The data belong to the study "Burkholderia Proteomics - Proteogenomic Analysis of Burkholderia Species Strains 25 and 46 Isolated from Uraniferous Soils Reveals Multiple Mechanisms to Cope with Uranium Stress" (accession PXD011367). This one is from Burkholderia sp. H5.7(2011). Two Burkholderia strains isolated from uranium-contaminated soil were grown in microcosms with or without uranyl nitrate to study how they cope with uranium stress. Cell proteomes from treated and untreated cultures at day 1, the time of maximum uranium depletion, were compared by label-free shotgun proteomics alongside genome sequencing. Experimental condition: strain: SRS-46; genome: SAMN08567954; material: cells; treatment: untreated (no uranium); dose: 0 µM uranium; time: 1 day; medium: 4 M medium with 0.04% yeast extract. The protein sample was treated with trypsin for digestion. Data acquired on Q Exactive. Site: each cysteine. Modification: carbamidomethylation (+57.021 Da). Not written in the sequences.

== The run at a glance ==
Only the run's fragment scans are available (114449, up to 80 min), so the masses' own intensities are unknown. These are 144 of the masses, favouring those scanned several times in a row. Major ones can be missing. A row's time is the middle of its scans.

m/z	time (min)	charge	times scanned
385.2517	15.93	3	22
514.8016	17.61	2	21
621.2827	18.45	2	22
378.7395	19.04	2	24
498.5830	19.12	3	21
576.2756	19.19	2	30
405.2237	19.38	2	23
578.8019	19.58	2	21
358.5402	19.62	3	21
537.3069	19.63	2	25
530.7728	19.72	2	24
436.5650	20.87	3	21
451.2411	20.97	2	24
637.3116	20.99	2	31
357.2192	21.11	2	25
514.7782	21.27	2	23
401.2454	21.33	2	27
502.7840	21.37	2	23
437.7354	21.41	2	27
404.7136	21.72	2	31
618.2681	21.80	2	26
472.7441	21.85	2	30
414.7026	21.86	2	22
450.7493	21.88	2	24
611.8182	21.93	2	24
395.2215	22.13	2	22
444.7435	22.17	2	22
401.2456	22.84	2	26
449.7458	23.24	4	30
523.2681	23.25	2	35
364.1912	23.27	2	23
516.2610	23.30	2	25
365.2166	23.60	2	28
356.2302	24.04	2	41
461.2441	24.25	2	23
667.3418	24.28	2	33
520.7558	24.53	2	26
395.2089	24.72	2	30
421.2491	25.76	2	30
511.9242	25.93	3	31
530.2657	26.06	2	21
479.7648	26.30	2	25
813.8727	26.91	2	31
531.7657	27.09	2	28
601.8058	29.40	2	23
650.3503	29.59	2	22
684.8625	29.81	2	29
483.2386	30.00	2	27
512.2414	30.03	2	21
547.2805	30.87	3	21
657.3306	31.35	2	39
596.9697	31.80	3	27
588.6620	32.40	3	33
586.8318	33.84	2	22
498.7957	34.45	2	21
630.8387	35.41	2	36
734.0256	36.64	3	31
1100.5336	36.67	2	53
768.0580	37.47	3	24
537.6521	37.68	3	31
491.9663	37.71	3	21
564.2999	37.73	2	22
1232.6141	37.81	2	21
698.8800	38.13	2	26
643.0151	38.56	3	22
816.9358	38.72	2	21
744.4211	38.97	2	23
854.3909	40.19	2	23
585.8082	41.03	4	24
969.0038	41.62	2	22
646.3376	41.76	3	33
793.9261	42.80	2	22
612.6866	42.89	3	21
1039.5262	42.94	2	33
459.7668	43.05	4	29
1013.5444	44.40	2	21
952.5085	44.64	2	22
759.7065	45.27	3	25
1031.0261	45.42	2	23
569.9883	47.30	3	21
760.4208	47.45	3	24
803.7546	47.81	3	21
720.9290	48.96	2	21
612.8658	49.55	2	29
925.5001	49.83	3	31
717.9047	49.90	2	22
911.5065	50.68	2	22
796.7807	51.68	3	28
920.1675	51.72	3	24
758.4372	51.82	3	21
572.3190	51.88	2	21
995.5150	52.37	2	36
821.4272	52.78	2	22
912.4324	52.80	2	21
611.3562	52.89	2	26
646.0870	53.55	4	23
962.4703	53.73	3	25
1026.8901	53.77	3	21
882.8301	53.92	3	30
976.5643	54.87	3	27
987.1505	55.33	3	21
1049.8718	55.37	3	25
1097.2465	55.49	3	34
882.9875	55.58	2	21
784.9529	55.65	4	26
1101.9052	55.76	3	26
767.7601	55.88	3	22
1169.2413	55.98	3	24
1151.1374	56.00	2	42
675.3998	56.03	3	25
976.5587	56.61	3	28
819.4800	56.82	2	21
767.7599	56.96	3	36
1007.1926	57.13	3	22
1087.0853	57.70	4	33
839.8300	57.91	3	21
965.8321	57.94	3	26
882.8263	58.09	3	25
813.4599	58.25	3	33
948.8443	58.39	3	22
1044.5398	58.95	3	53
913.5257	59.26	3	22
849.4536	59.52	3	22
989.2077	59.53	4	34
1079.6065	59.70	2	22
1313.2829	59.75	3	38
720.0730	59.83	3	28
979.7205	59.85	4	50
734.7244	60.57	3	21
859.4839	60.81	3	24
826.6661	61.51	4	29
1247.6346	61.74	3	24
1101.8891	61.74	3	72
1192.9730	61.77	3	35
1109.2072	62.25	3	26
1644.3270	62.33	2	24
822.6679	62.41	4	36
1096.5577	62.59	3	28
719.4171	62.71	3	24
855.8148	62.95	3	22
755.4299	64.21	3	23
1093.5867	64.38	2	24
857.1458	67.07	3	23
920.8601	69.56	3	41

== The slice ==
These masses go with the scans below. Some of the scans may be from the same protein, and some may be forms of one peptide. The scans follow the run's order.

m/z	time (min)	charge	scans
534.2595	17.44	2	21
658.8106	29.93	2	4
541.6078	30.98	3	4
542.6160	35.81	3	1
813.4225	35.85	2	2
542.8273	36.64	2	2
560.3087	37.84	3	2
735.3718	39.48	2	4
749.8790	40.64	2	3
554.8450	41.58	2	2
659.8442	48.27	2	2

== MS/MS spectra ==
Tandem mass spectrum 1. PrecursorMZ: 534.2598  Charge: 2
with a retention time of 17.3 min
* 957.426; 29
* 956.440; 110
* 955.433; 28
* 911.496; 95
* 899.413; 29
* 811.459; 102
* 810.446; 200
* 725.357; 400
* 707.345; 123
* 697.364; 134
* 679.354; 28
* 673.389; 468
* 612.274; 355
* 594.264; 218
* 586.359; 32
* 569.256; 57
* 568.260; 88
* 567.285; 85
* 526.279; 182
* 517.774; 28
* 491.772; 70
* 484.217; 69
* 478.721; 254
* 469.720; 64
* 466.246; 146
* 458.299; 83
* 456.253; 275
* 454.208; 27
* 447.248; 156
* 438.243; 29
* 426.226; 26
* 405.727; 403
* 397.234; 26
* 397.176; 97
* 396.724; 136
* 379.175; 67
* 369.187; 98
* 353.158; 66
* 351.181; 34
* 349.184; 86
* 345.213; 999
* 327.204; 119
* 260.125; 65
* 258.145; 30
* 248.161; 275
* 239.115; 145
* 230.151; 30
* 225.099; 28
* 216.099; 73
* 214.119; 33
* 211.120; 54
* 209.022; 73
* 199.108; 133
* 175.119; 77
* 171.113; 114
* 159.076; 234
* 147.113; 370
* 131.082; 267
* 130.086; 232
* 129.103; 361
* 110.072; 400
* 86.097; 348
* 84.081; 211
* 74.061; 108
Proposed sequence: unassigned

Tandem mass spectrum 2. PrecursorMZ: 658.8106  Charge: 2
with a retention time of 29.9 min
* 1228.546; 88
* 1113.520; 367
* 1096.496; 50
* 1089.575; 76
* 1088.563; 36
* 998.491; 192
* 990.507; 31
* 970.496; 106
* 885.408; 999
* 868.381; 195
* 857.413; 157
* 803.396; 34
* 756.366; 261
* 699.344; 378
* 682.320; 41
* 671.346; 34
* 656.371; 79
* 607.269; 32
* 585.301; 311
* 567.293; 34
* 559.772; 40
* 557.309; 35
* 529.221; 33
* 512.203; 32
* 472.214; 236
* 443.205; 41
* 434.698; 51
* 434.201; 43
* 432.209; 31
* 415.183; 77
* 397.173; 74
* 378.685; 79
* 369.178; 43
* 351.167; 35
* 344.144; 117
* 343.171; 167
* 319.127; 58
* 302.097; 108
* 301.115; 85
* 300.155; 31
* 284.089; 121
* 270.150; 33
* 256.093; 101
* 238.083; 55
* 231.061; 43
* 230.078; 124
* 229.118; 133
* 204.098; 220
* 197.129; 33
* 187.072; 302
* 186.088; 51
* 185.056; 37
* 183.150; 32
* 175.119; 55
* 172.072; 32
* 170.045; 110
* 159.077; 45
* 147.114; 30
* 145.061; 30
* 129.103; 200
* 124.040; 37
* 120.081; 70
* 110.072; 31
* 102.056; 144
Proposed sequence: RADELNGELDNA - 0.99
Source protein: 1-(5-phosphoribosyl)-5-[(5-phosphoribosylamino)methylideneamino] imidazole-4-carboxamide isomerase (hisA, A0A2S8IPK6, Burkholderia cepacia)
Peak labels: y(2) at 204.10, y(3) at 319.13, y(4) at 432.21, b(3) at 343.17, b(4) at 472.21, b(5) at 585.30, b(6) at 699.34, b(7) at 756.37, b(7)^2 at 378.69, b(8) at 885.41, b(8)^2 at 443.21, b(9) at 998.49, b(10) at 1113.52, y(2)-18 at 186.09, y(2)-17 at 187.07, y(3)-18 at 301.12, y(3)-17 at 302.10, y(4)-17 at 415.18, b(5)-18 at 567.29, b(6)-17 at 682.32, b(8)-17 at 868.38, b(8)-18^2 at 434.20, b(8)-17^2 at 434.70, b(10)-17 at 1096.50, a(5) at 557.31, a(6) at 671.35, a(8) at 857.41, a(9) at 970.50, int NG at 172.07, int LD at 229.12, int DN at 230.08, int GEL at 300.16, E immonium at 102.06

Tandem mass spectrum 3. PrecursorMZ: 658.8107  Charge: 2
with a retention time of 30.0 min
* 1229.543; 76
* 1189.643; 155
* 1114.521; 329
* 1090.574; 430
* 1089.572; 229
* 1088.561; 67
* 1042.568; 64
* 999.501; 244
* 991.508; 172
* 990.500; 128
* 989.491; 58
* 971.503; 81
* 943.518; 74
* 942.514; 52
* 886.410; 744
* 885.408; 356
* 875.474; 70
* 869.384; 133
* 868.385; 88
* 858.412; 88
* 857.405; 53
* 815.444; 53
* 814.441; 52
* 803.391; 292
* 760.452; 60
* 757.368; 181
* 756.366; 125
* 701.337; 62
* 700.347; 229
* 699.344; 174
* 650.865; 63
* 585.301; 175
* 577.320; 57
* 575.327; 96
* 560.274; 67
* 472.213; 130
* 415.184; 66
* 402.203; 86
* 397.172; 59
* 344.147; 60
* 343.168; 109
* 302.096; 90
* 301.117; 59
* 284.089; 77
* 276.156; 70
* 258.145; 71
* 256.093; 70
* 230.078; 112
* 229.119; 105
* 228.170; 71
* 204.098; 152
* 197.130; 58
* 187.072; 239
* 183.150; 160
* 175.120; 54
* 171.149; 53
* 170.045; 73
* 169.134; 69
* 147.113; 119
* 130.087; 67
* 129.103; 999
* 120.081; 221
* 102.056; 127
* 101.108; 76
Same precursor as scan 2 and at about the same time. Recurring here: scan 2's b(4), b(5), b(6), b(7), b(8) and y(2).
Proposed sequence: RADELNGELDNA - 0.99
Source protein: 1-(5-phosphoribosyl)-5-[(5-phosphoribosylamino)methylideneamino] imidazole-4-carboxamide isomerase (hisA, A0A2S8IPK6, Burkholderia cepacia)
Peak labels: y(2) at 204.10, b(4) at 472.21, b(5) at 585.30, b(6) at 699.34, b(7) at 756.37, b(8) at 885.41, y(2)-17 at 187.07, y(3)-18 at 301.12, y(3)-17 at 302.10, y(4)-17 at 415.18, b(8)-17 at 868.39, E immonium at 102.06

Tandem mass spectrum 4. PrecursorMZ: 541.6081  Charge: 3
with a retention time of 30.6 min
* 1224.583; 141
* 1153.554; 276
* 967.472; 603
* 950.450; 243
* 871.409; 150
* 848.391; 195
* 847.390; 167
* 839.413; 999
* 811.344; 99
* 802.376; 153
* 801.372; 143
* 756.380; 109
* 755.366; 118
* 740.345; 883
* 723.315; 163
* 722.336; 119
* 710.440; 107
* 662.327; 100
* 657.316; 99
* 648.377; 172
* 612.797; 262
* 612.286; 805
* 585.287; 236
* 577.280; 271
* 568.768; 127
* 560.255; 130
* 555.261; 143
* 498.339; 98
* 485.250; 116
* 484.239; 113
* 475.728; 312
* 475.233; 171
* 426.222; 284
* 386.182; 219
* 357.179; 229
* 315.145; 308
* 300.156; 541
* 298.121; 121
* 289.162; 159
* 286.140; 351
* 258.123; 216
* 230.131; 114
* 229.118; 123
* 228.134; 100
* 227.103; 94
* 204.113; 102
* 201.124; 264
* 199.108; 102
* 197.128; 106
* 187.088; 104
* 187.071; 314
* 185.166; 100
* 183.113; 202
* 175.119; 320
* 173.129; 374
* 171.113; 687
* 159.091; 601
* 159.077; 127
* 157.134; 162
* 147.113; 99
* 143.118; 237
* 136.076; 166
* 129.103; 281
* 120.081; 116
Proposed sequence: LGEVAWQVQGEHNR - 0.99
Source protein: UDP-N-acetylmuramate--L-alanyl-gamma-D-glutamyl-meso-2,6-diaminoheptandioate ligase (mpl, A0A1B4LD86, Burkholderia ubonensis)
Peak labels: y(1) at 175.12, y(2) at 289.16, y(3) at 426.22, y(4) at 555.26, y(5) at 612.29, y(6) at 740.35, y(7) at 839.41, y(8) at 967.47, y(8)^2 at 484.24, y(9) at 1153.55, y(9)^2 at 577.28, y(10) at 1224.58, y(10)^2 at 612.80, y(11)^2 at 662.33, y(13)^2 at 755.37, b(2) at 171.11, b(3) at 300.16, y(6)-18 at 722.34, y(6)-17 at 723.32, y(8)-17 at 950.45, y(8)-18^2 at 475.23, y(8)-17^2 at 475.73, y(9)-17^2 at 568.77, a(2) at 143.12, int GE-28 at 159.08, int GE at 187.07, int EV-28 at 201.12, int QV at 228.13, int EV at 229.12, int AW-28 at 230.13, int AW at 258.12, int GEV at 286.14, int WQ at 315.15, int GEVA at 357.18, int AWQ at 386.18, int VAWQ at 485.25, W immonium at 159.09

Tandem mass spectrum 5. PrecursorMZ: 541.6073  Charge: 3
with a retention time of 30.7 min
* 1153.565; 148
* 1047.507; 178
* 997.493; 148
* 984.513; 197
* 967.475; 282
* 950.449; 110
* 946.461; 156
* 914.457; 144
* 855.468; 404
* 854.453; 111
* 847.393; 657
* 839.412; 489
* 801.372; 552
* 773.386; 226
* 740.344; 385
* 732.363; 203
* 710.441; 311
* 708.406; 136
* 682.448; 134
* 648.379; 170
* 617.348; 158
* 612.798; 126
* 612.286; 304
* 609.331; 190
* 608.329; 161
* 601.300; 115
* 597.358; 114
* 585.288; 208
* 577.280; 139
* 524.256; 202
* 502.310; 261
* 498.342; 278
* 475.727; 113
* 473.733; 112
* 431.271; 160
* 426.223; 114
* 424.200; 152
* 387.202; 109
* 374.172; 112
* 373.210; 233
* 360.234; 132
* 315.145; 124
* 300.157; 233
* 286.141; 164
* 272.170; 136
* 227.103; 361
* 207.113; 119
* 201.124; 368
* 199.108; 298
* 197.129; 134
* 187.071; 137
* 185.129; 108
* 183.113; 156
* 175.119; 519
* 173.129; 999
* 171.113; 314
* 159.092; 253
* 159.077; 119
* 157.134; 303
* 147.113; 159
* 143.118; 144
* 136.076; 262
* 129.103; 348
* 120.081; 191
The same precursor as scan 4 and at about the same time. Recurring here: that scan's y(3), y(5), y(6), y(7), y(8), y(9), y(9)^2 and y(10)^2.
Proposed sequence: LGEVAWQVQGEHNR - 0.99
Source protein: UDP-N-acetylmuramate--L-alanyl-gamma-D-glutamyl-meso-2,6-diaminoheptandioate ligase (mpl, A0A1B4LD86, Burkholderia ubonensis)
Peak labels: y(1) at 175.12, y(3) at 426.22, y(5) at 612.29, y(6) at 740.34, y(7) at 839.41, y(8) at 967.48, y(9) at 1153.57, y(9)^2 at 577.28, y(10)^2 at 612.80, b(2) at 171.11, b(3) at 300.16, y(8)-17 at 950.45, y(8)-17^2 at 475.73, a(2) at 143.12, int GEV at 286.14, W immonium at 159.09

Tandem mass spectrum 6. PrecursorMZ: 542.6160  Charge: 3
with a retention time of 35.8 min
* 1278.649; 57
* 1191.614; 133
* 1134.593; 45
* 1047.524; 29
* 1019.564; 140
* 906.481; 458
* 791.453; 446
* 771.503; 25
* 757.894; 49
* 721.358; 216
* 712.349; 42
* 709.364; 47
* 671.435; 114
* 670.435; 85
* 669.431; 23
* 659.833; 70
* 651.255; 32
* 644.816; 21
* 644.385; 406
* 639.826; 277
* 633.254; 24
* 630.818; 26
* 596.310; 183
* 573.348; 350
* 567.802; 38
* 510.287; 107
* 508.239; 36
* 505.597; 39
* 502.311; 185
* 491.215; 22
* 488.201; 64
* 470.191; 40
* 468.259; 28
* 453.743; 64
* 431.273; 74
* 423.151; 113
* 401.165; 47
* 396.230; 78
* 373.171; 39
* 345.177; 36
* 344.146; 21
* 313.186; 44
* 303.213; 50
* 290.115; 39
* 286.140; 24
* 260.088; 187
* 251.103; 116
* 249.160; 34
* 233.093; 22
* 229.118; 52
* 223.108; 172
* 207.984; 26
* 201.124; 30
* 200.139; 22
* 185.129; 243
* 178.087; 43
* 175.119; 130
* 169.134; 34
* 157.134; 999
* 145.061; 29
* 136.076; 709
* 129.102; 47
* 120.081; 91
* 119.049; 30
Proposed sequence: AIYSGDLDFAAAQKR - 0.99
Source protein: 1-(5-phosphoribosyl)-5-[(5-phosphoribosylamino)methylideneamino] imidazole-4-carboxamide isomerase (hisA, A0A2S8IPK6, Burkholderia cepacia)
Peak labels: y(1) at 175.12, y(2) at 303.21, y(3) at 431.27, y(4) at 502.31, y(5) at 573.35, y(6) at 644.39, y(7) at 791.45, y(7)^2 at 396.23, y(8) at 906.48, y(8)^2 at 453.74, y(9) at 1019.56, y(9)^2 at 510.29, y(10) at 1134.59, y(10)^2 at 567.80, y(11) at 1191.61, y(11)^2 at 596.31, y(12) at 1278.65, y(12)^2 at 639.83, y(13)^2 at 721.36, b(2) at 185.13, y(12)-18^2 at 630.82, y(13)-18^2 at 712.35, a(2) at 157.13, int SG at 145.06, int DL-28 at 201.12, int YS-28 at 223.11, int DL at 229.12, int YS-18 at 233.09, int YS at 251.10, int SGD at 260.09, int GDL at 286.14, int DLD at 344.15, int SGDL at 373.17, int GDLD at 401.17, int YSGD at 423.15, int DLDF at 491.22, F immonium at 120.08, Y immonium at 136.08

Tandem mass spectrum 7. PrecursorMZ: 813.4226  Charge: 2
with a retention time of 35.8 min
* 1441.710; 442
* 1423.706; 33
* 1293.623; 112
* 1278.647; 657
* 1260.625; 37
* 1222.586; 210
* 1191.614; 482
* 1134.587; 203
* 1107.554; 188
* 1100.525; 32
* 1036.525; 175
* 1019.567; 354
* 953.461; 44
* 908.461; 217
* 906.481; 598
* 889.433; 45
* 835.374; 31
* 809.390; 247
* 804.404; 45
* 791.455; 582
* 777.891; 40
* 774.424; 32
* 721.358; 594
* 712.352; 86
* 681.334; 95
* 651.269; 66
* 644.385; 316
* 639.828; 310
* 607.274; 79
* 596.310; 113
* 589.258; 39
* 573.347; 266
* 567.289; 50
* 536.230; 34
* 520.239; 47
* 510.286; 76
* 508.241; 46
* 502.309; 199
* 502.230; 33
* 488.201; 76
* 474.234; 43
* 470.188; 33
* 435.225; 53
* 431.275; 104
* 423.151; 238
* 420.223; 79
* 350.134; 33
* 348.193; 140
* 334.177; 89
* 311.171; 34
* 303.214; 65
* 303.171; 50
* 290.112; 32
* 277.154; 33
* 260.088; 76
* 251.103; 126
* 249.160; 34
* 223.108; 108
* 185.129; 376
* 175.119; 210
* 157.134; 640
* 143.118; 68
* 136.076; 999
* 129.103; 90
Same neutral mass as scan 6, in a different charge state and at about the same time. The peaks in common include scan 6's y(9), y(9)^2, y(10), y(11), y(11)^2, y(12), y(12)^2 and y(13)^2.
Proposed sequence: AIYSGDLDFAAAQKR - 0.99
Source protein: 1-(5-phosphoribosyl)-5-[(5-phosphoribosylamino)methylideneamino] imidazole-4-carboxamide isomerase (hisA, A0A2S8IPK6, Burkholderia cepacia)
Peak labels: y(1) at 175.12, y(2) at 303.21, y(3) at 431.28, y(4) at 502.31, y(5) at 573.35, y(6) at 644.39, y(7) at 791.46, y(8) at 906.48, y(9) at 1019.57, y(9)^2 at 510.29, y(10) at 1134.59, y(11) at 1191.61, y(11)^2 at 596.31, y(12) at 1278.65, y(12)^2 at 639.83, y(13) at 1441.71, y(13)^2 at 721.36, b(2) at 185.13, b(3) at 348.19, b(4) at 435.23, b(6) at 607.27, y(7)-17 at 774.42, y(12)-18 at 1260.63, y(13)-18 at 1423.71, y(13)-18^2 at 712.35, b(5)-18 at 474.23, b(6)-18 at 589.26, a(2) at 157.13, int YS-28 at 223.11, int IY-28 at 249.16, int YS at 251.10, int SGD at 260.09, int IY at 277.15, int YSGD at 423.15, Y immonium at 136.08
Further peaks fit a co-eluting peptide: LGYADAQVQNFGTSR (2+), giving b(3) at 334.18, y(4) at 420.22, b(5) at 520.24, y(5) at 567.29, y(6) at 681.33, y(7) at 809.39, y(8) at 908.46, y(9) at 1036.53, y(10) at 1107.55, y(11) at 1222.59, y(12) at 1293.62

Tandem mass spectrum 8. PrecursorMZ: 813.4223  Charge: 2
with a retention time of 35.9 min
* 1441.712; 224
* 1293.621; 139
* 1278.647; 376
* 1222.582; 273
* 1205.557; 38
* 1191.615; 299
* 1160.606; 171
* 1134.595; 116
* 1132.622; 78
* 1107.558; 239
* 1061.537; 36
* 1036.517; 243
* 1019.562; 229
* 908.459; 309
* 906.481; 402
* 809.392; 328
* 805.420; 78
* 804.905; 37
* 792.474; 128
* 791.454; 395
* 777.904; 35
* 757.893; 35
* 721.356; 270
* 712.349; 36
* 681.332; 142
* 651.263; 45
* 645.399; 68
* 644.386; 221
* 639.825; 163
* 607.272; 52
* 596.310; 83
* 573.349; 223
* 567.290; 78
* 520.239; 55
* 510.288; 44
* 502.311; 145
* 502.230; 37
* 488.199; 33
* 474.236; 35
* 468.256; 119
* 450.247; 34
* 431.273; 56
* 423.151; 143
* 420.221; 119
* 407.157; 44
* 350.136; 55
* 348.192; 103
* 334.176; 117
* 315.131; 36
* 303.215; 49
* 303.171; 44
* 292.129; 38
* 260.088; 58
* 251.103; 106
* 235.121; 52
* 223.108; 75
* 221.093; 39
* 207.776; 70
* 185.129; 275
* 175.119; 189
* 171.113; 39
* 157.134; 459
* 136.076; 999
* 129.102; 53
Same precursor as scan 7 and at about the same time. Shared peaks include that scan's y(9)^2, y(10), y(11), y(11)^2, y(12), y(12)^2, y(13) and y(13)^2.
Proposed sequence: AIYSGDLDFAAAQKR - 0.99
Source protein: 1-(5-phosphoribosyl)-5-[(5-phosphoribosylamino)methylideneamino] imidazole-4-carboxamide isomerase (hisA, A0A2S8IPK6, Burkholderia cepacia)
Peak labels: y(1) at 175.12, y(2) at 303.22, y(3) at 431.27, y(4) at 502.31, y(5) at 573.35, y(6) at 644.39, y(7) at 791.45, y(8) at 906.48, y(9) at 1019.56, y(9)^2 at 510.29, y(10) at 1134.60, y(11) at 1191.62, y(11)^2 at 596.31, y(12) at 1278.65, y(12)^2 at 639.83, y(13) at 1441.71, y(13)^2 at 721.36, y(14)^2 at 777.90, b(2) at 185.13, b(3) at 348.19, b(6) at 607.27, y(13)-18^2 at 712.35, b(5)-18 at 474.24, a(2) at 157.13, precursor-17^2 at 804.91, int YS-28 at 223.11, int YS at 251.10, int SGD at 260.09, int YSGD at 423.15, Y immonium at 136.08
Further peaks fit a co-eluting peptide: LGYADAQVQNFGTSR (2+), giving b(2) at 171.11, b(3) at 334.18, y(4) at 420.22, b(5) at 520.24, y(5) at 567.29, y(6) at 681.33, y(7) at 809.39, y(8) at 908.46, y(9) at 1036.52, y(10) at 1107.56, y(11) at 1222.58, y(12) at 1293.62

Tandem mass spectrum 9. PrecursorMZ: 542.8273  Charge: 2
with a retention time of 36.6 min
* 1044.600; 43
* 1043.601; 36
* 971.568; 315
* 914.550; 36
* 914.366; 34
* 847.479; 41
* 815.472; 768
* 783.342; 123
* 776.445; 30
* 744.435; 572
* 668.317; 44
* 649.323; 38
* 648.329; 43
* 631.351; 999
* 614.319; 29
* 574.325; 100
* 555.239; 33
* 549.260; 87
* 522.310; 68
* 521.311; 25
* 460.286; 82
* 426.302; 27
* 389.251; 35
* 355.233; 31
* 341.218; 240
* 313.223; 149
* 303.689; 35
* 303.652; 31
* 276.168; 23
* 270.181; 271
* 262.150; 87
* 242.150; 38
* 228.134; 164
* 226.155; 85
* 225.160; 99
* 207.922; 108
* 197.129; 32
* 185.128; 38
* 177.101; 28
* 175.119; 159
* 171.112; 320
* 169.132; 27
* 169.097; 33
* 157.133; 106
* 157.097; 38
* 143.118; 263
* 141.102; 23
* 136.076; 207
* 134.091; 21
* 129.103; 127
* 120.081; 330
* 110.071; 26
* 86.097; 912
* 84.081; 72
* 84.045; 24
Proposed sequence: IGVAIGNALTR - 0.99
Source protein: Putative pre-16S rRNA nuclease (WJ33_01805, A0A106U9Z6, Burkholderia ubonensis)
Peak labels: y(1) at 175.12, y(2) at 276.17, y(3) at 389.25, y(4) at 460.29, y(5) at 574.33, y(6) at 631.35, y(7) at 744.44, y(8) at 815.47, y(10) at 971.57, b(2) at 171.11, b(3) at 270.18, b(4) at 341.22, y(6)-17 at 614.32, a(2) at 143.12, a(4) at 313.22, int GV-28 at 129.10, int GV at 157.10, int AI-28 at 157.13, int AI at 185.13, int GVA at 228.13, int AIG at 242.15, L/I immonium at 86.10

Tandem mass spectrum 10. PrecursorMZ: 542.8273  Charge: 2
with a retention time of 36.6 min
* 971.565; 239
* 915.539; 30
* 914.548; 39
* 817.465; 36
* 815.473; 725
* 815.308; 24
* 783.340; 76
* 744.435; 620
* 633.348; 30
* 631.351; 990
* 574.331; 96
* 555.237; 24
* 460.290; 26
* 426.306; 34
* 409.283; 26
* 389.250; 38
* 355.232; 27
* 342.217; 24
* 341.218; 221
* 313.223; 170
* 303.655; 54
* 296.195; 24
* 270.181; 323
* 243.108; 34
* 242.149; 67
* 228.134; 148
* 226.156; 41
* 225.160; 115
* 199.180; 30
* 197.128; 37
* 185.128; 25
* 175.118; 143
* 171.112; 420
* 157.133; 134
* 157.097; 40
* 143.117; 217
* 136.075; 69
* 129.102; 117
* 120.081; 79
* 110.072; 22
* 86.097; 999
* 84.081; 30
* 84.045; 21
Same precursor as scan 9 and at about the same time. Recurring here: scan 9's y(1), y(3), y(4), y(5), y(6), y(7), y(8) and y(10).
Proposed sequence: IGVAIGNALTR - 0.99
Source protein: Putative pre-16S rRNA nuclease (WJ33_01805, A0A106U9Z6, Burkholderia ubonensis)
Peak labels: y(1) at 175.12, y(3) at 389.25, y(4) at 460.29, y(5) at 574.33, y(6) at 631.35, y(7) at 744.44, y(8) at 815.47, y(9) at 914.55, y(10) at 971.57, b(2) at 171.11, b(3) at 270.18, b(4) at 341.22, a(2) at 143.12, a(4) at 313.22, int GV-28 at 129.10, int GV at 157.10, int AI-28 at 157.13, int AI at 185.13, int GVA at 228.13, int AIG at 242.15, int GNA at 243.11, L/I immonium at 86.10

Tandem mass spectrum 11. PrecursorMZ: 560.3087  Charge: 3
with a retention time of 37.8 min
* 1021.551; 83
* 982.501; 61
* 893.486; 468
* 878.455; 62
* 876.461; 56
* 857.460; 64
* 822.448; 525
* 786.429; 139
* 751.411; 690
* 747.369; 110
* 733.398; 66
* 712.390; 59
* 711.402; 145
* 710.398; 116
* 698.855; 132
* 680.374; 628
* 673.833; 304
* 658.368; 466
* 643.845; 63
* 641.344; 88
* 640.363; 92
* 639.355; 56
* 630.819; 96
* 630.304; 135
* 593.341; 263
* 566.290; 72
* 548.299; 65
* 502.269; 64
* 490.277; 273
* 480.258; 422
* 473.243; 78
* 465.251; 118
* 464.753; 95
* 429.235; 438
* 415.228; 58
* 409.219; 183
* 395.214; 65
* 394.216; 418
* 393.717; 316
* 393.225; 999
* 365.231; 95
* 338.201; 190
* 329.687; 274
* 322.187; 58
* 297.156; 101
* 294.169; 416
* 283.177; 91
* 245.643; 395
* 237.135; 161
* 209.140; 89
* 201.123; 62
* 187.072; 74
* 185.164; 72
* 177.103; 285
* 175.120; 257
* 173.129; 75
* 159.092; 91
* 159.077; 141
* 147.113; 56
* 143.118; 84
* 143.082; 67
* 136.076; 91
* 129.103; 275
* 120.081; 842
Proposed sequence: HVGVPPAQAAASLASFR - 0.99
Source protein: UDP-N-acetylmuramate--L-alanyl-gamma-D-glutamyl-meso-2,6-diaminoheptandioate ligase (mpl, A0A1B4LD86, Burkholderia ubonensis)
Peak labels: y(1) at 175.12, y(2) at 322.19, y(3) at 409.22, y(4) at 480.26, y(5) at 593.34, y(6) at 680.37, y(7) at 751.41, y(8) at 822.45, y(9) at 893.49, y(10) at 1021.55, y(13)^2 at 643.85, b(2) at 237.14, b(4) at 393.23, b(5) at 490.28, b(5)^2 at 245.64, b(6)^2 at 294.17, b(7) at 658.37, b(7)^2 at 329.69, b(8) at 786.43, b(8)^2 at 393.72, b(9) at 857.46, b(9)^2 at 429.24, b(10)^2 at 464.75, y(7)-18 at 733.40, y(9)-17 at 876.46, y(10)-18^2 at 502.27, b(7)-18 at 640.36, a(2) at 209.14, a(4) at 365.23, int AA at 143.08, int AS at 159.08, int SL-28 at 173.13, int SL at 201.12, int PAQ at 297.16, F immonium at 120.08

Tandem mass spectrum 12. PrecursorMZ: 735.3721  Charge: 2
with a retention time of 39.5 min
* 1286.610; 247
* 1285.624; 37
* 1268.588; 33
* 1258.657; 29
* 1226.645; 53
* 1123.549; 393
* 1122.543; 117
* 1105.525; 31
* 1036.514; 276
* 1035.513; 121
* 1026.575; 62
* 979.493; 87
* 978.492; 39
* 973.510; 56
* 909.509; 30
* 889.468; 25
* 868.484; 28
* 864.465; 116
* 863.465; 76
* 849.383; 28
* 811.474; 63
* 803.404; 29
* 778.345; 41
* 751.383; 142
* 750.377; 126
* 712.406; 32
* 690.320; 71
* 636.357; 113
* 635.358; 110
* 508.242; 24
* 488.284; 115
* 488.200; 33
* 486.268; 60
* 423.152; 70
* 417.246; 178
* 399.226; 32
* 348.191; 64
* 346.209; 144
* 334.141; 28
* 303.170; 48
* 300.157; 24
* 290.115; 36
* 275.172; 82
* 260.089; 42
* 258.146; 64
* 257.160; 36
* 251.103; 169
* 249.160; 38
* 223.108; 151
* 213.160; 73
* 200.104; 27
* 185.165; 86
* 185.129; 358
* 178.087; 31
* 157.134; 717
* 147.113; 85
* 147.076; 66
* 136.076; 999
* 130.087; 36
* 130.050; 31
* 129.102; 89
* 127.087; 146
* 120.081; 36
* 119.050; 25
Against scan 6, this peptide measures about 156.10 Da lighter. Recurring here: scan 6's b(2). Shifted by that mass: that scan's y(2) to 147.11 (y(1) here), y(3) to 275.17 (y(2) here), y(4) to 346.21 (y(3) here), y(5) to 417.25 (y(4) here), y(6) to 488.28 (y(5) here).
Proposed sequence: AIYSGDLDFAAAQK - 0.99
Source protein: 1-(5-phosphoribosyl)-5-[(5-phosphoribosylamino)methylideneamino] imidazole-4-carboxamide isomerase (hisA, A0A2S8IPK6, Burkholderia cepacia)
Peak labels: y(1) at 147.11, y(2) at 275.17, y(3) at 346.21, y(4) at 417.25, y(5) at 488.28, y(6) at 635.36, y(7) at 750.38, y(8) at 863.47, y(9) at 978.49, y(10) at 1035.51, y(11) at 1122.54, b(2) at 185.13, b(3) at 348.19, y(1)-18 at 129.10, y(1)-17 at 130.09, y(2)-18 at 257.16, y(2)-17 at 258.15, y(11)-17 at 1105.53, y(12)-17 at 1268.59, a(2) at 157.13, int AQ at 200.10, int YS-28 at 223.11, int YS at 251.10, int SGD at 260.09, int DFA at 334.14, int YSGD at 423.15, F immonium at 120.08, Y immonium at 136.08

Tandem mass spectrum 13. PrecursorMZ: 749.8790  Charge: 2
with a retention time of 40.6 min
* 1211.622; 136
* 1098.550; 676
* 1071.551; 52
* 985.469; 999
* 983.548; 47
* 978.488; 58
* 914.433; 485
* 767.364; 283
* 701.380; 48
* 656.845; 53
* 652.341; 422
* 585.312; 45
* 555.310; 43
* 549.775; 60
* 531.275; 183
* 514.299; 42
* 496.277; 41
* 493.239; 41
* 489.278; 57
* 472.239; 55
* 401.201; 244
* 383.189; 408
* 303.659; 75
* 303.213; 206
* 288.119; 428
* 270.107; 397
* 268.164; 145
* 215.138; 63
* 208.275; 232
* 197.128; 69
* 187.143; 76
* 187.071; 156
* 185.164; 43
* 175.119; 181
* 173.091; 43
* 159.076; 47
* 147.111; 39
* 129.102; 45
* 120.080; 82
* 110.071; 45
Proposed sequence: DATLLAFDYGEKR - 0.99
Source protein: Putative pre-16S rRNA nuclease (WJ33_01805, A0A106U9Z6, Burkholderia ubonensis)
Peak labels: y(1) at 175.12, y(2) at 303.21, y(4) at 489.28, y(5) at 652.34, y(6) at 767.36, y(7) at 914.43, y(8) at 985.47, y(8)^2 at 493.24, y(9) at 1098.55, y(9)^2 at 549.78, y(10) at 1211.62, y(11)^2 at 656.85, b(2) at 187.07, b(3) at 288.12, b(4) at 401.20, b(3)-18 at 270.11, b(4)-18 at 383.19, b(5)-18 at 496.28, a(2) at 159.08, int AT at 173.09, int TL-28 at 187.14, int TL-18 at 197.13, int TL at 215.14, F immonium at 120.08

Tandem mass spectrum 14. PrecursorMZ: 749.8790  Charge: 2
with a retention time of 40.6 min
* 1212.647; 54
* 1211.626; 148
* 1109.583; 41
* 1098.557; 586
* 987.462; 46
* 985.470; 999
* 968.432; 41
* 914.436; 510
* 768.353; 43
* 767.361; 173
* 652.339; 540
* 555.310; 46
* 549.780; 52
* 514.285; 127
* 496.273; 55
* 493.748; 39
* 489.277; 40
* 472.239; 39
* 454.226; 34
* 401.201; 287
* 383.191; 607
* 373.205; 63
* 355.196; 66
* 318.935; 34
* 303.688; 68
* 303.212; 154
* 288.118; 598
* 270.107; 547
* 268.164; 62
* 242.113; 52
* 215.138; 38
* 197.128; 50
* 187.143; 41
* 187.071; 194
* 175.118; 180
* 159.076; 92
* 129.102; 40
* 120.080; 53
Same precursor as scan 13 and at about the same time. The peaks in common include that scan's y(4), y(5), y(6), y(7), y(8), y(9), y(9)^2 and y(10).
Proposed sequence: DATLLAFDYGEKR - 0.99
Source protein: Putative pre-16S rRNA nuclease (WJ33_01805, A0A106U9Z6, Burkholderia ubonensis)
Peak labels: y(1) at 175.12, y(2) at 303.21, y(4) at 489.28, y(5) at 652.34, y(6) at 767.36, y(7) at 914.44, y(8) at 985.47, y(9) at 1098.56, y(9)^2 at 549.78, y(10) at 1211.63, b(2) at 187.07, b(3) at 288.12, b(4) at 401.20, b(5) at 514.29, y(8)-17 at 968.43, b(3)-18 at 270.11, b(4)-18 at 383.19, b(5)-18 at 496.27, a(2) at 159.08, a(4) at 373.21, int TL-28 at 187.14, int TL-18 at 197.13, int TL at 215.14, F immonium at 120.08

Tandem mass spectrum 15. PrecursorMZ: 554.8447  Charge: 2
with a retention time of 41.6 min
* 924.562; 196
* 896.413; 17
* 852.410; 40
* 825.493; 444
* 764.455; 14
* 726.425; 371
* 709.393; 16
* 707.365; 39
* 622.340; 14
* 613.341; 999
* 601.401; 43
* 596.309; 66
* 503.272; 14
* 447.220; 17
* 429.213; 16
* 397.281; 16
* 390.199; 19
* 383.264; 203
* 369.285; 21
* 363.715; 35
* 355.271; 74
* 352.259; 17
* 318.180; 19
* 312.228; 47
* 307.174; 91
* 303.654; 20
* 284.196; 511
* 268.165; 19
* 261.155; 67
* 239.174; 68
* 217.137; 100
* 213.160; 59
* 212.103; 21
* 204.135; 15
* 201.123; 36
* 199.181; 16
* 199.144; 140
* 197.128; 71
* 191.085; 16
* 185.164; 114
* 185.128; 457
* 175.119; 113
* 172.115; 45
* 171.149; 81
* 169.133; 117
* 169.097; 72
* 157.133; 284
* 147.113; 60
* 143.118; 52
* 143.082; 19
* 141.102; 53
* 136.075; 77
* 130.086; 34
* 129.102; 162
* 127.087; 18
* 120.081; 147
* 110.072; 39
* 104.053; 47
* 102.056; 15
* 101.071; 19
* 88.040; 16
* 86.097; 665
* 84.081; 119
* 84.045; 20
Proposed sequence: ALVVIPNLNR - 0.99
Source protein: Putative pre-16S rRNA nuclease (WJ33_01805, A0A106U9Z6, Burkholderia ubonensis)
Peak labels: y(1) at 175.12, y(5) at 613.34, y(5)^2 at 307.17, y(6) at 726.43, y(6)^2 at 363.72, y(7) at 825.49, y(8) at 924.56, b(2) at 185.13, b(3) at 284.20, b(4) at 383.26, y(5)-17 at 596.31, y(6)-17 at 709.39, a(2) at 157.13, a(4) at 355.27, int VV-28 at 171.15, int LV-28 at 185.16, int VV at 199.14, int PN at 212.10, int LV at 213.16, int LVV at 312.23, L/I immonium at 86.10

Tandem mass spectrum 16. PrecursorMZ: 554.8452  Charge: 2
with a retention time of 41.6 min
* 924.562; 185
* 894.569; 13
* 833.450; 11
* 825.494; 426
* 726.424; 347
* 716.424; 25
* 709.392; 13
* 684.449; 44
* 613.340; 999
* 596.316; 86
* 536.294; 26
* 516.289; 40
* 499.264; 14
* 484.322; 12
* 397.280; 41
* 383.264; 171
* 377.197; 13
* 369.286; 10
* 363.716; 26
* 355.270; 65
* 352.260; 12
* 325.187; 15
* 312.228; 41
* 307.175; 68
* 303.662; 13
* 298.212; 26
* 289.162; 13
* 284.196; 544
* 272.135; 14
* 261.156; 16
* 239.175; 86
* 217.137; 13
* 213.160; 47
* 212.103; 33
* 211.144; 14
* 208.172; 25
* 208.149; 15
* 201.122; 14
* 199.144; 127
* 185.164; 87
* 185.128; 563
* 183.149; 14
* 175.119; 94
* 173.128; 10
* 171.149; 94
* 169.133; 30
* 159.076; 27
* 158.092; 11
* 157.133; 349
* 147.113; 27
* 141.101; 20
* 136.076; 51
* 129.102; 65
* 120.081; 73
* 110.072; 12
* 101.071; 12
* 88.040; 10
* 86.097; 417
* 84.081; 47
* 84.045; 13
Same precursor as scan 15 and at about the same time. The peaks in common include that scan's b(4), y(1), y(5), y(5)^2, y(6), y(6)^2, y(7) and y(8).
Proposed sequence: ALVVIPNLNR - 0.99
Source protein: Putative pre-16S rRNA nuclease (WJ33_01805, A0A106U9Z6, Burkholderia ubonensis)
Peak labels: y(1) at 175.12, y(2) at 289.16, y(4) at 516.29, y(5) at 613.34, y(5)^2 at 307.18, y(6) at 726.42, y(6)^2 at 363.72, y(7) at 825.49, y(8) at 924.56, b(2) at 185.13, b(3) at 284.20, b(4) at 383.26, y(1)-17 at 158.09, y(2)-17 at 272.14, y(4)-17 at 499.26, y(5)-17 at 596.32, y(6)-17 at 709.39, a(2) at 157.13, a(4) at 355.27, int VV-28 at 171.15, int IP-28 at 183.15, int LV-28 at 185.16, int VV at 199.14, int IP at 211.14, int PN at 212.10, int LV at 213.16, int LVV at 312.23, int IPN at 325.19, L/I immonium at 86.10

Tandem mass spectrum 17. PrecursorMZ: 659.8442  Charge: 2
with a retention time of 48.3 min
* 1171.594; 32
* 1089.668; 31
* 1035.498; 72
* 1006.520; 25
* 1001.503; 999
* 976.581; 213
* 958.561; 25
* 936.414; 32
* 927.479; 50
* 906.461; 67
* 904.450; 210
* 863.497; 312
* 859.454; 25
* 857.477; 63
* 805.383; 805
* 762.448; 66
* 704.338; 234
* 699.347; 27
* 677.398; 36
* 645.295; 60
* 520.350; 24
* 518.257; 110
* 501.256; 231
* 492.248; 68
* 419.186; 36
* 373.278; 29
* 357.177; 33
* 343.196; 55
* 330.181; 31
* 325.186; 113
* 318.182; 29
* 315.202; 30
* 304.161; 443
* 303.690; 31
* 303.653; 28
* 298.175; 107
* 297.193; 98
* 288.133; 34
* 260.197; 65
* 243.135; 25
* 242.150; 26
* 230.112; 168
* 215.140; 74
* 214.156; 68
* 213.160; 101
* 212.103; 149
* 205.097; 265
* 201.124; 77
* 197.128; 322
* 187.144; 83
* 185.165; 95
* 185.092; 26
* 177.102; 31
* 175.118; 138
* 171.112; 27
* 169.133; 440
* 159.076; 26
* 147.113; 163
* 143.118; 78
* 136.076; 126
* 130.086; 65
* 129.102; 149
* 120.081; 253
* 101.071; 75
Proposed sequence: FGLPVTWVDER - 0.99
Source protein: Putative pre-16S rRNA nuclease (WJ33_01805, A0A106U9Z6, Burkholderia ubonensis)
Peak labels: y(1) at 175.12, y(2) at 304.16, y(3) at 419.19, y(4) at 518.26, y(5) at 704.34, y(6) at 805.38, y(7) at 904.45, y(8) at 1001.50, y(8)^2 at 501.26, b(2) at 205.10, b(3) at 318.18, y(8)-18^2 at 492.25, a(2) at 177.10, int GL-28 at 143.12, int PV-28 at 169.13, int GL at 171.11, int PV at 197.13, int VT at 201.12, int TW at 288.13, int PVT at 298.18, F immonium at 120.08

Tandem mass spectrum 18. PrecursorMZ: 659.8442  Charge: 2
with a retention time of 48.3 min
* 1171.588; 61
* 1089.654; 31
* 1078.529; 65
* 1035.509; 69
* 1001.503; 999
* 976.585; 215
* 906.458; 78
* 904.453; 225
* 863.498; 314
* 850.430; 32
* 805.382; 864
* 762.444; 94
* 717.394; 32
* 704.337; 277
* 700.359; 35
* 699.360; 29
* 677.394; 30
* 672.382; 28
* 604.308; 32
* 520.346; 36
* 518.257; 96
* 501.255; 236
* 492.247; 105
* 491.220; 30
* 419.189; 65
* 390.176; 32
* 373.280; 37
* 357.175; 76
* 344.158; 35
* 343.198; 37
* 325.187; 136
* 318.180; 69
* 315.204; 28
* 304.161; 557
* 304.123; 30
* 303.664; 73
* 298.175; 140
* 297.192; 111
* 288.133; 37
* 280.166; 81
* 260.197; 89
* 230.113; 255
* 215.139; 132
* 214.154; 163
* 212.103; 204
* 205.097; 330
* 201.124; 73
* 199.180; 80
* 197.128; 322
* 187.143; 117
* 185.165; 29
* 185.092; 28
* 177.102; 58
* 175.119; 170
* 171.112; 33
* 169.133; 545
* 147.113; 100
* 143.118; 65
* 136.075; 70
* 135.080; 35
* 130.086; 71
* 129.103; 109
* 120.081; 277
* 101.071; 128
The same precursor as scan 17 and at about the same time. The peaks in common include scan 17's y(2), y(3), y(4), y(5), y(6), y(7), y(8) and y(8)^2.
Proposed sequence: FGLPVTWVDER - 0.99
Source protein: Putative pre-16S rRNA nuclease (WJ33_01805, A0A106U9Z6, Burkholderia ubonensis)
Peak labels: y(1) at 175.12, y(2) at 304.16, y(3) at 419.19, y(4) at 518.26, y(5) at 704.34, y(6) at 805.38, y(7) at 904.45, y(8) at 1001.50, y(8)^2 at 501.26, b(2) at 205.10, b(3) at 318.18, y(5)-17^2 at 344.16, y(8)-18^2 at 492.25, a(2) at 177.10, int GL-28 at 143.12, int PV-28 at 169.13, int GL at 171.11, int PV at 197.13, int VT at 201.12, int PVT-18 at 280.17, int TW at 288.13, int PVT at 298.18, F immonium at 120.08

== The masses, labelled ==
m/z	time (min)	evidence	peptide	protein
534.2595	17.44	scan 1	no label	-
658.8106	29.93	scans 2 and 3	RADELNGELDNA	hisA
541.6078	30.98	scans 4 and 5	LGEVAWQVQGEHNR	mpl
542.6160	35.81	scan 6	AIYSGDLDFAAAQKR	hisA
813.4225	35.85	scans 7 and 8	AIYSGDLDFAAAQKR	hisA
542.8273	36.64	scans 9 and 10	IGVAIGNALTR	Putative pre-16S rRNA nuclease (A0A106U9Z6)
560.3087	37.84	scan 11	HVGVPPAQAAASLASFR	mpl
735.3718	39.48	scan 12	AIYSGDLDFAAAQK	hisA
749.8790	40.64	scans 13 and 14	DATLLAFDYGEKR	Putative pre-16S rRNA nuclease (A0A106U9Z6)
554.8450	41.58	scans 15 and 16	ALVVIPNLNR	Putative pre-16S rRNA nuclease (A0A106U9Z6)
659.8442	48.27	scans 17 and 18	FGLPVTWVDER	Putative pre-16S rRNA nuclease (A0A106U9Z6)

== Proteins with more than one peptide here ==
- Scans 2, 3, 6, 7, 8 and 12: 3 peptides of 1-(5-phosphoribosyl)-5-[(5-phosphoribosylamino)methylideneamino] imidazole-4-carboxamide isomerase (hisA, A0A2S8IPK6, Burkholderia cepacia). These scans cover residues 226-251 of its 251 residues.
- Scans 4, 5 and 11: 2 peptides of UDP-N-acetylmuramate--L-alanyl-gamma-D-glutamyl-meso-2,6-diaminoheptandioate ligase (mpl, A0A1B4LD86, Burkholderia ubonensis). These scans cover residues 271-284 and 296-312 of its 467 residues.
- Scans 9, 10, 13, 14, 15, 16, 17 and 18: 4 peptides of Putative pre-16S rRNA nuclease (WJ33_01805, A0A106U9Z6, Burkholderia ubonensis). These scans cover residues 8-31, 35-44 and 93-103 of its 149 residues.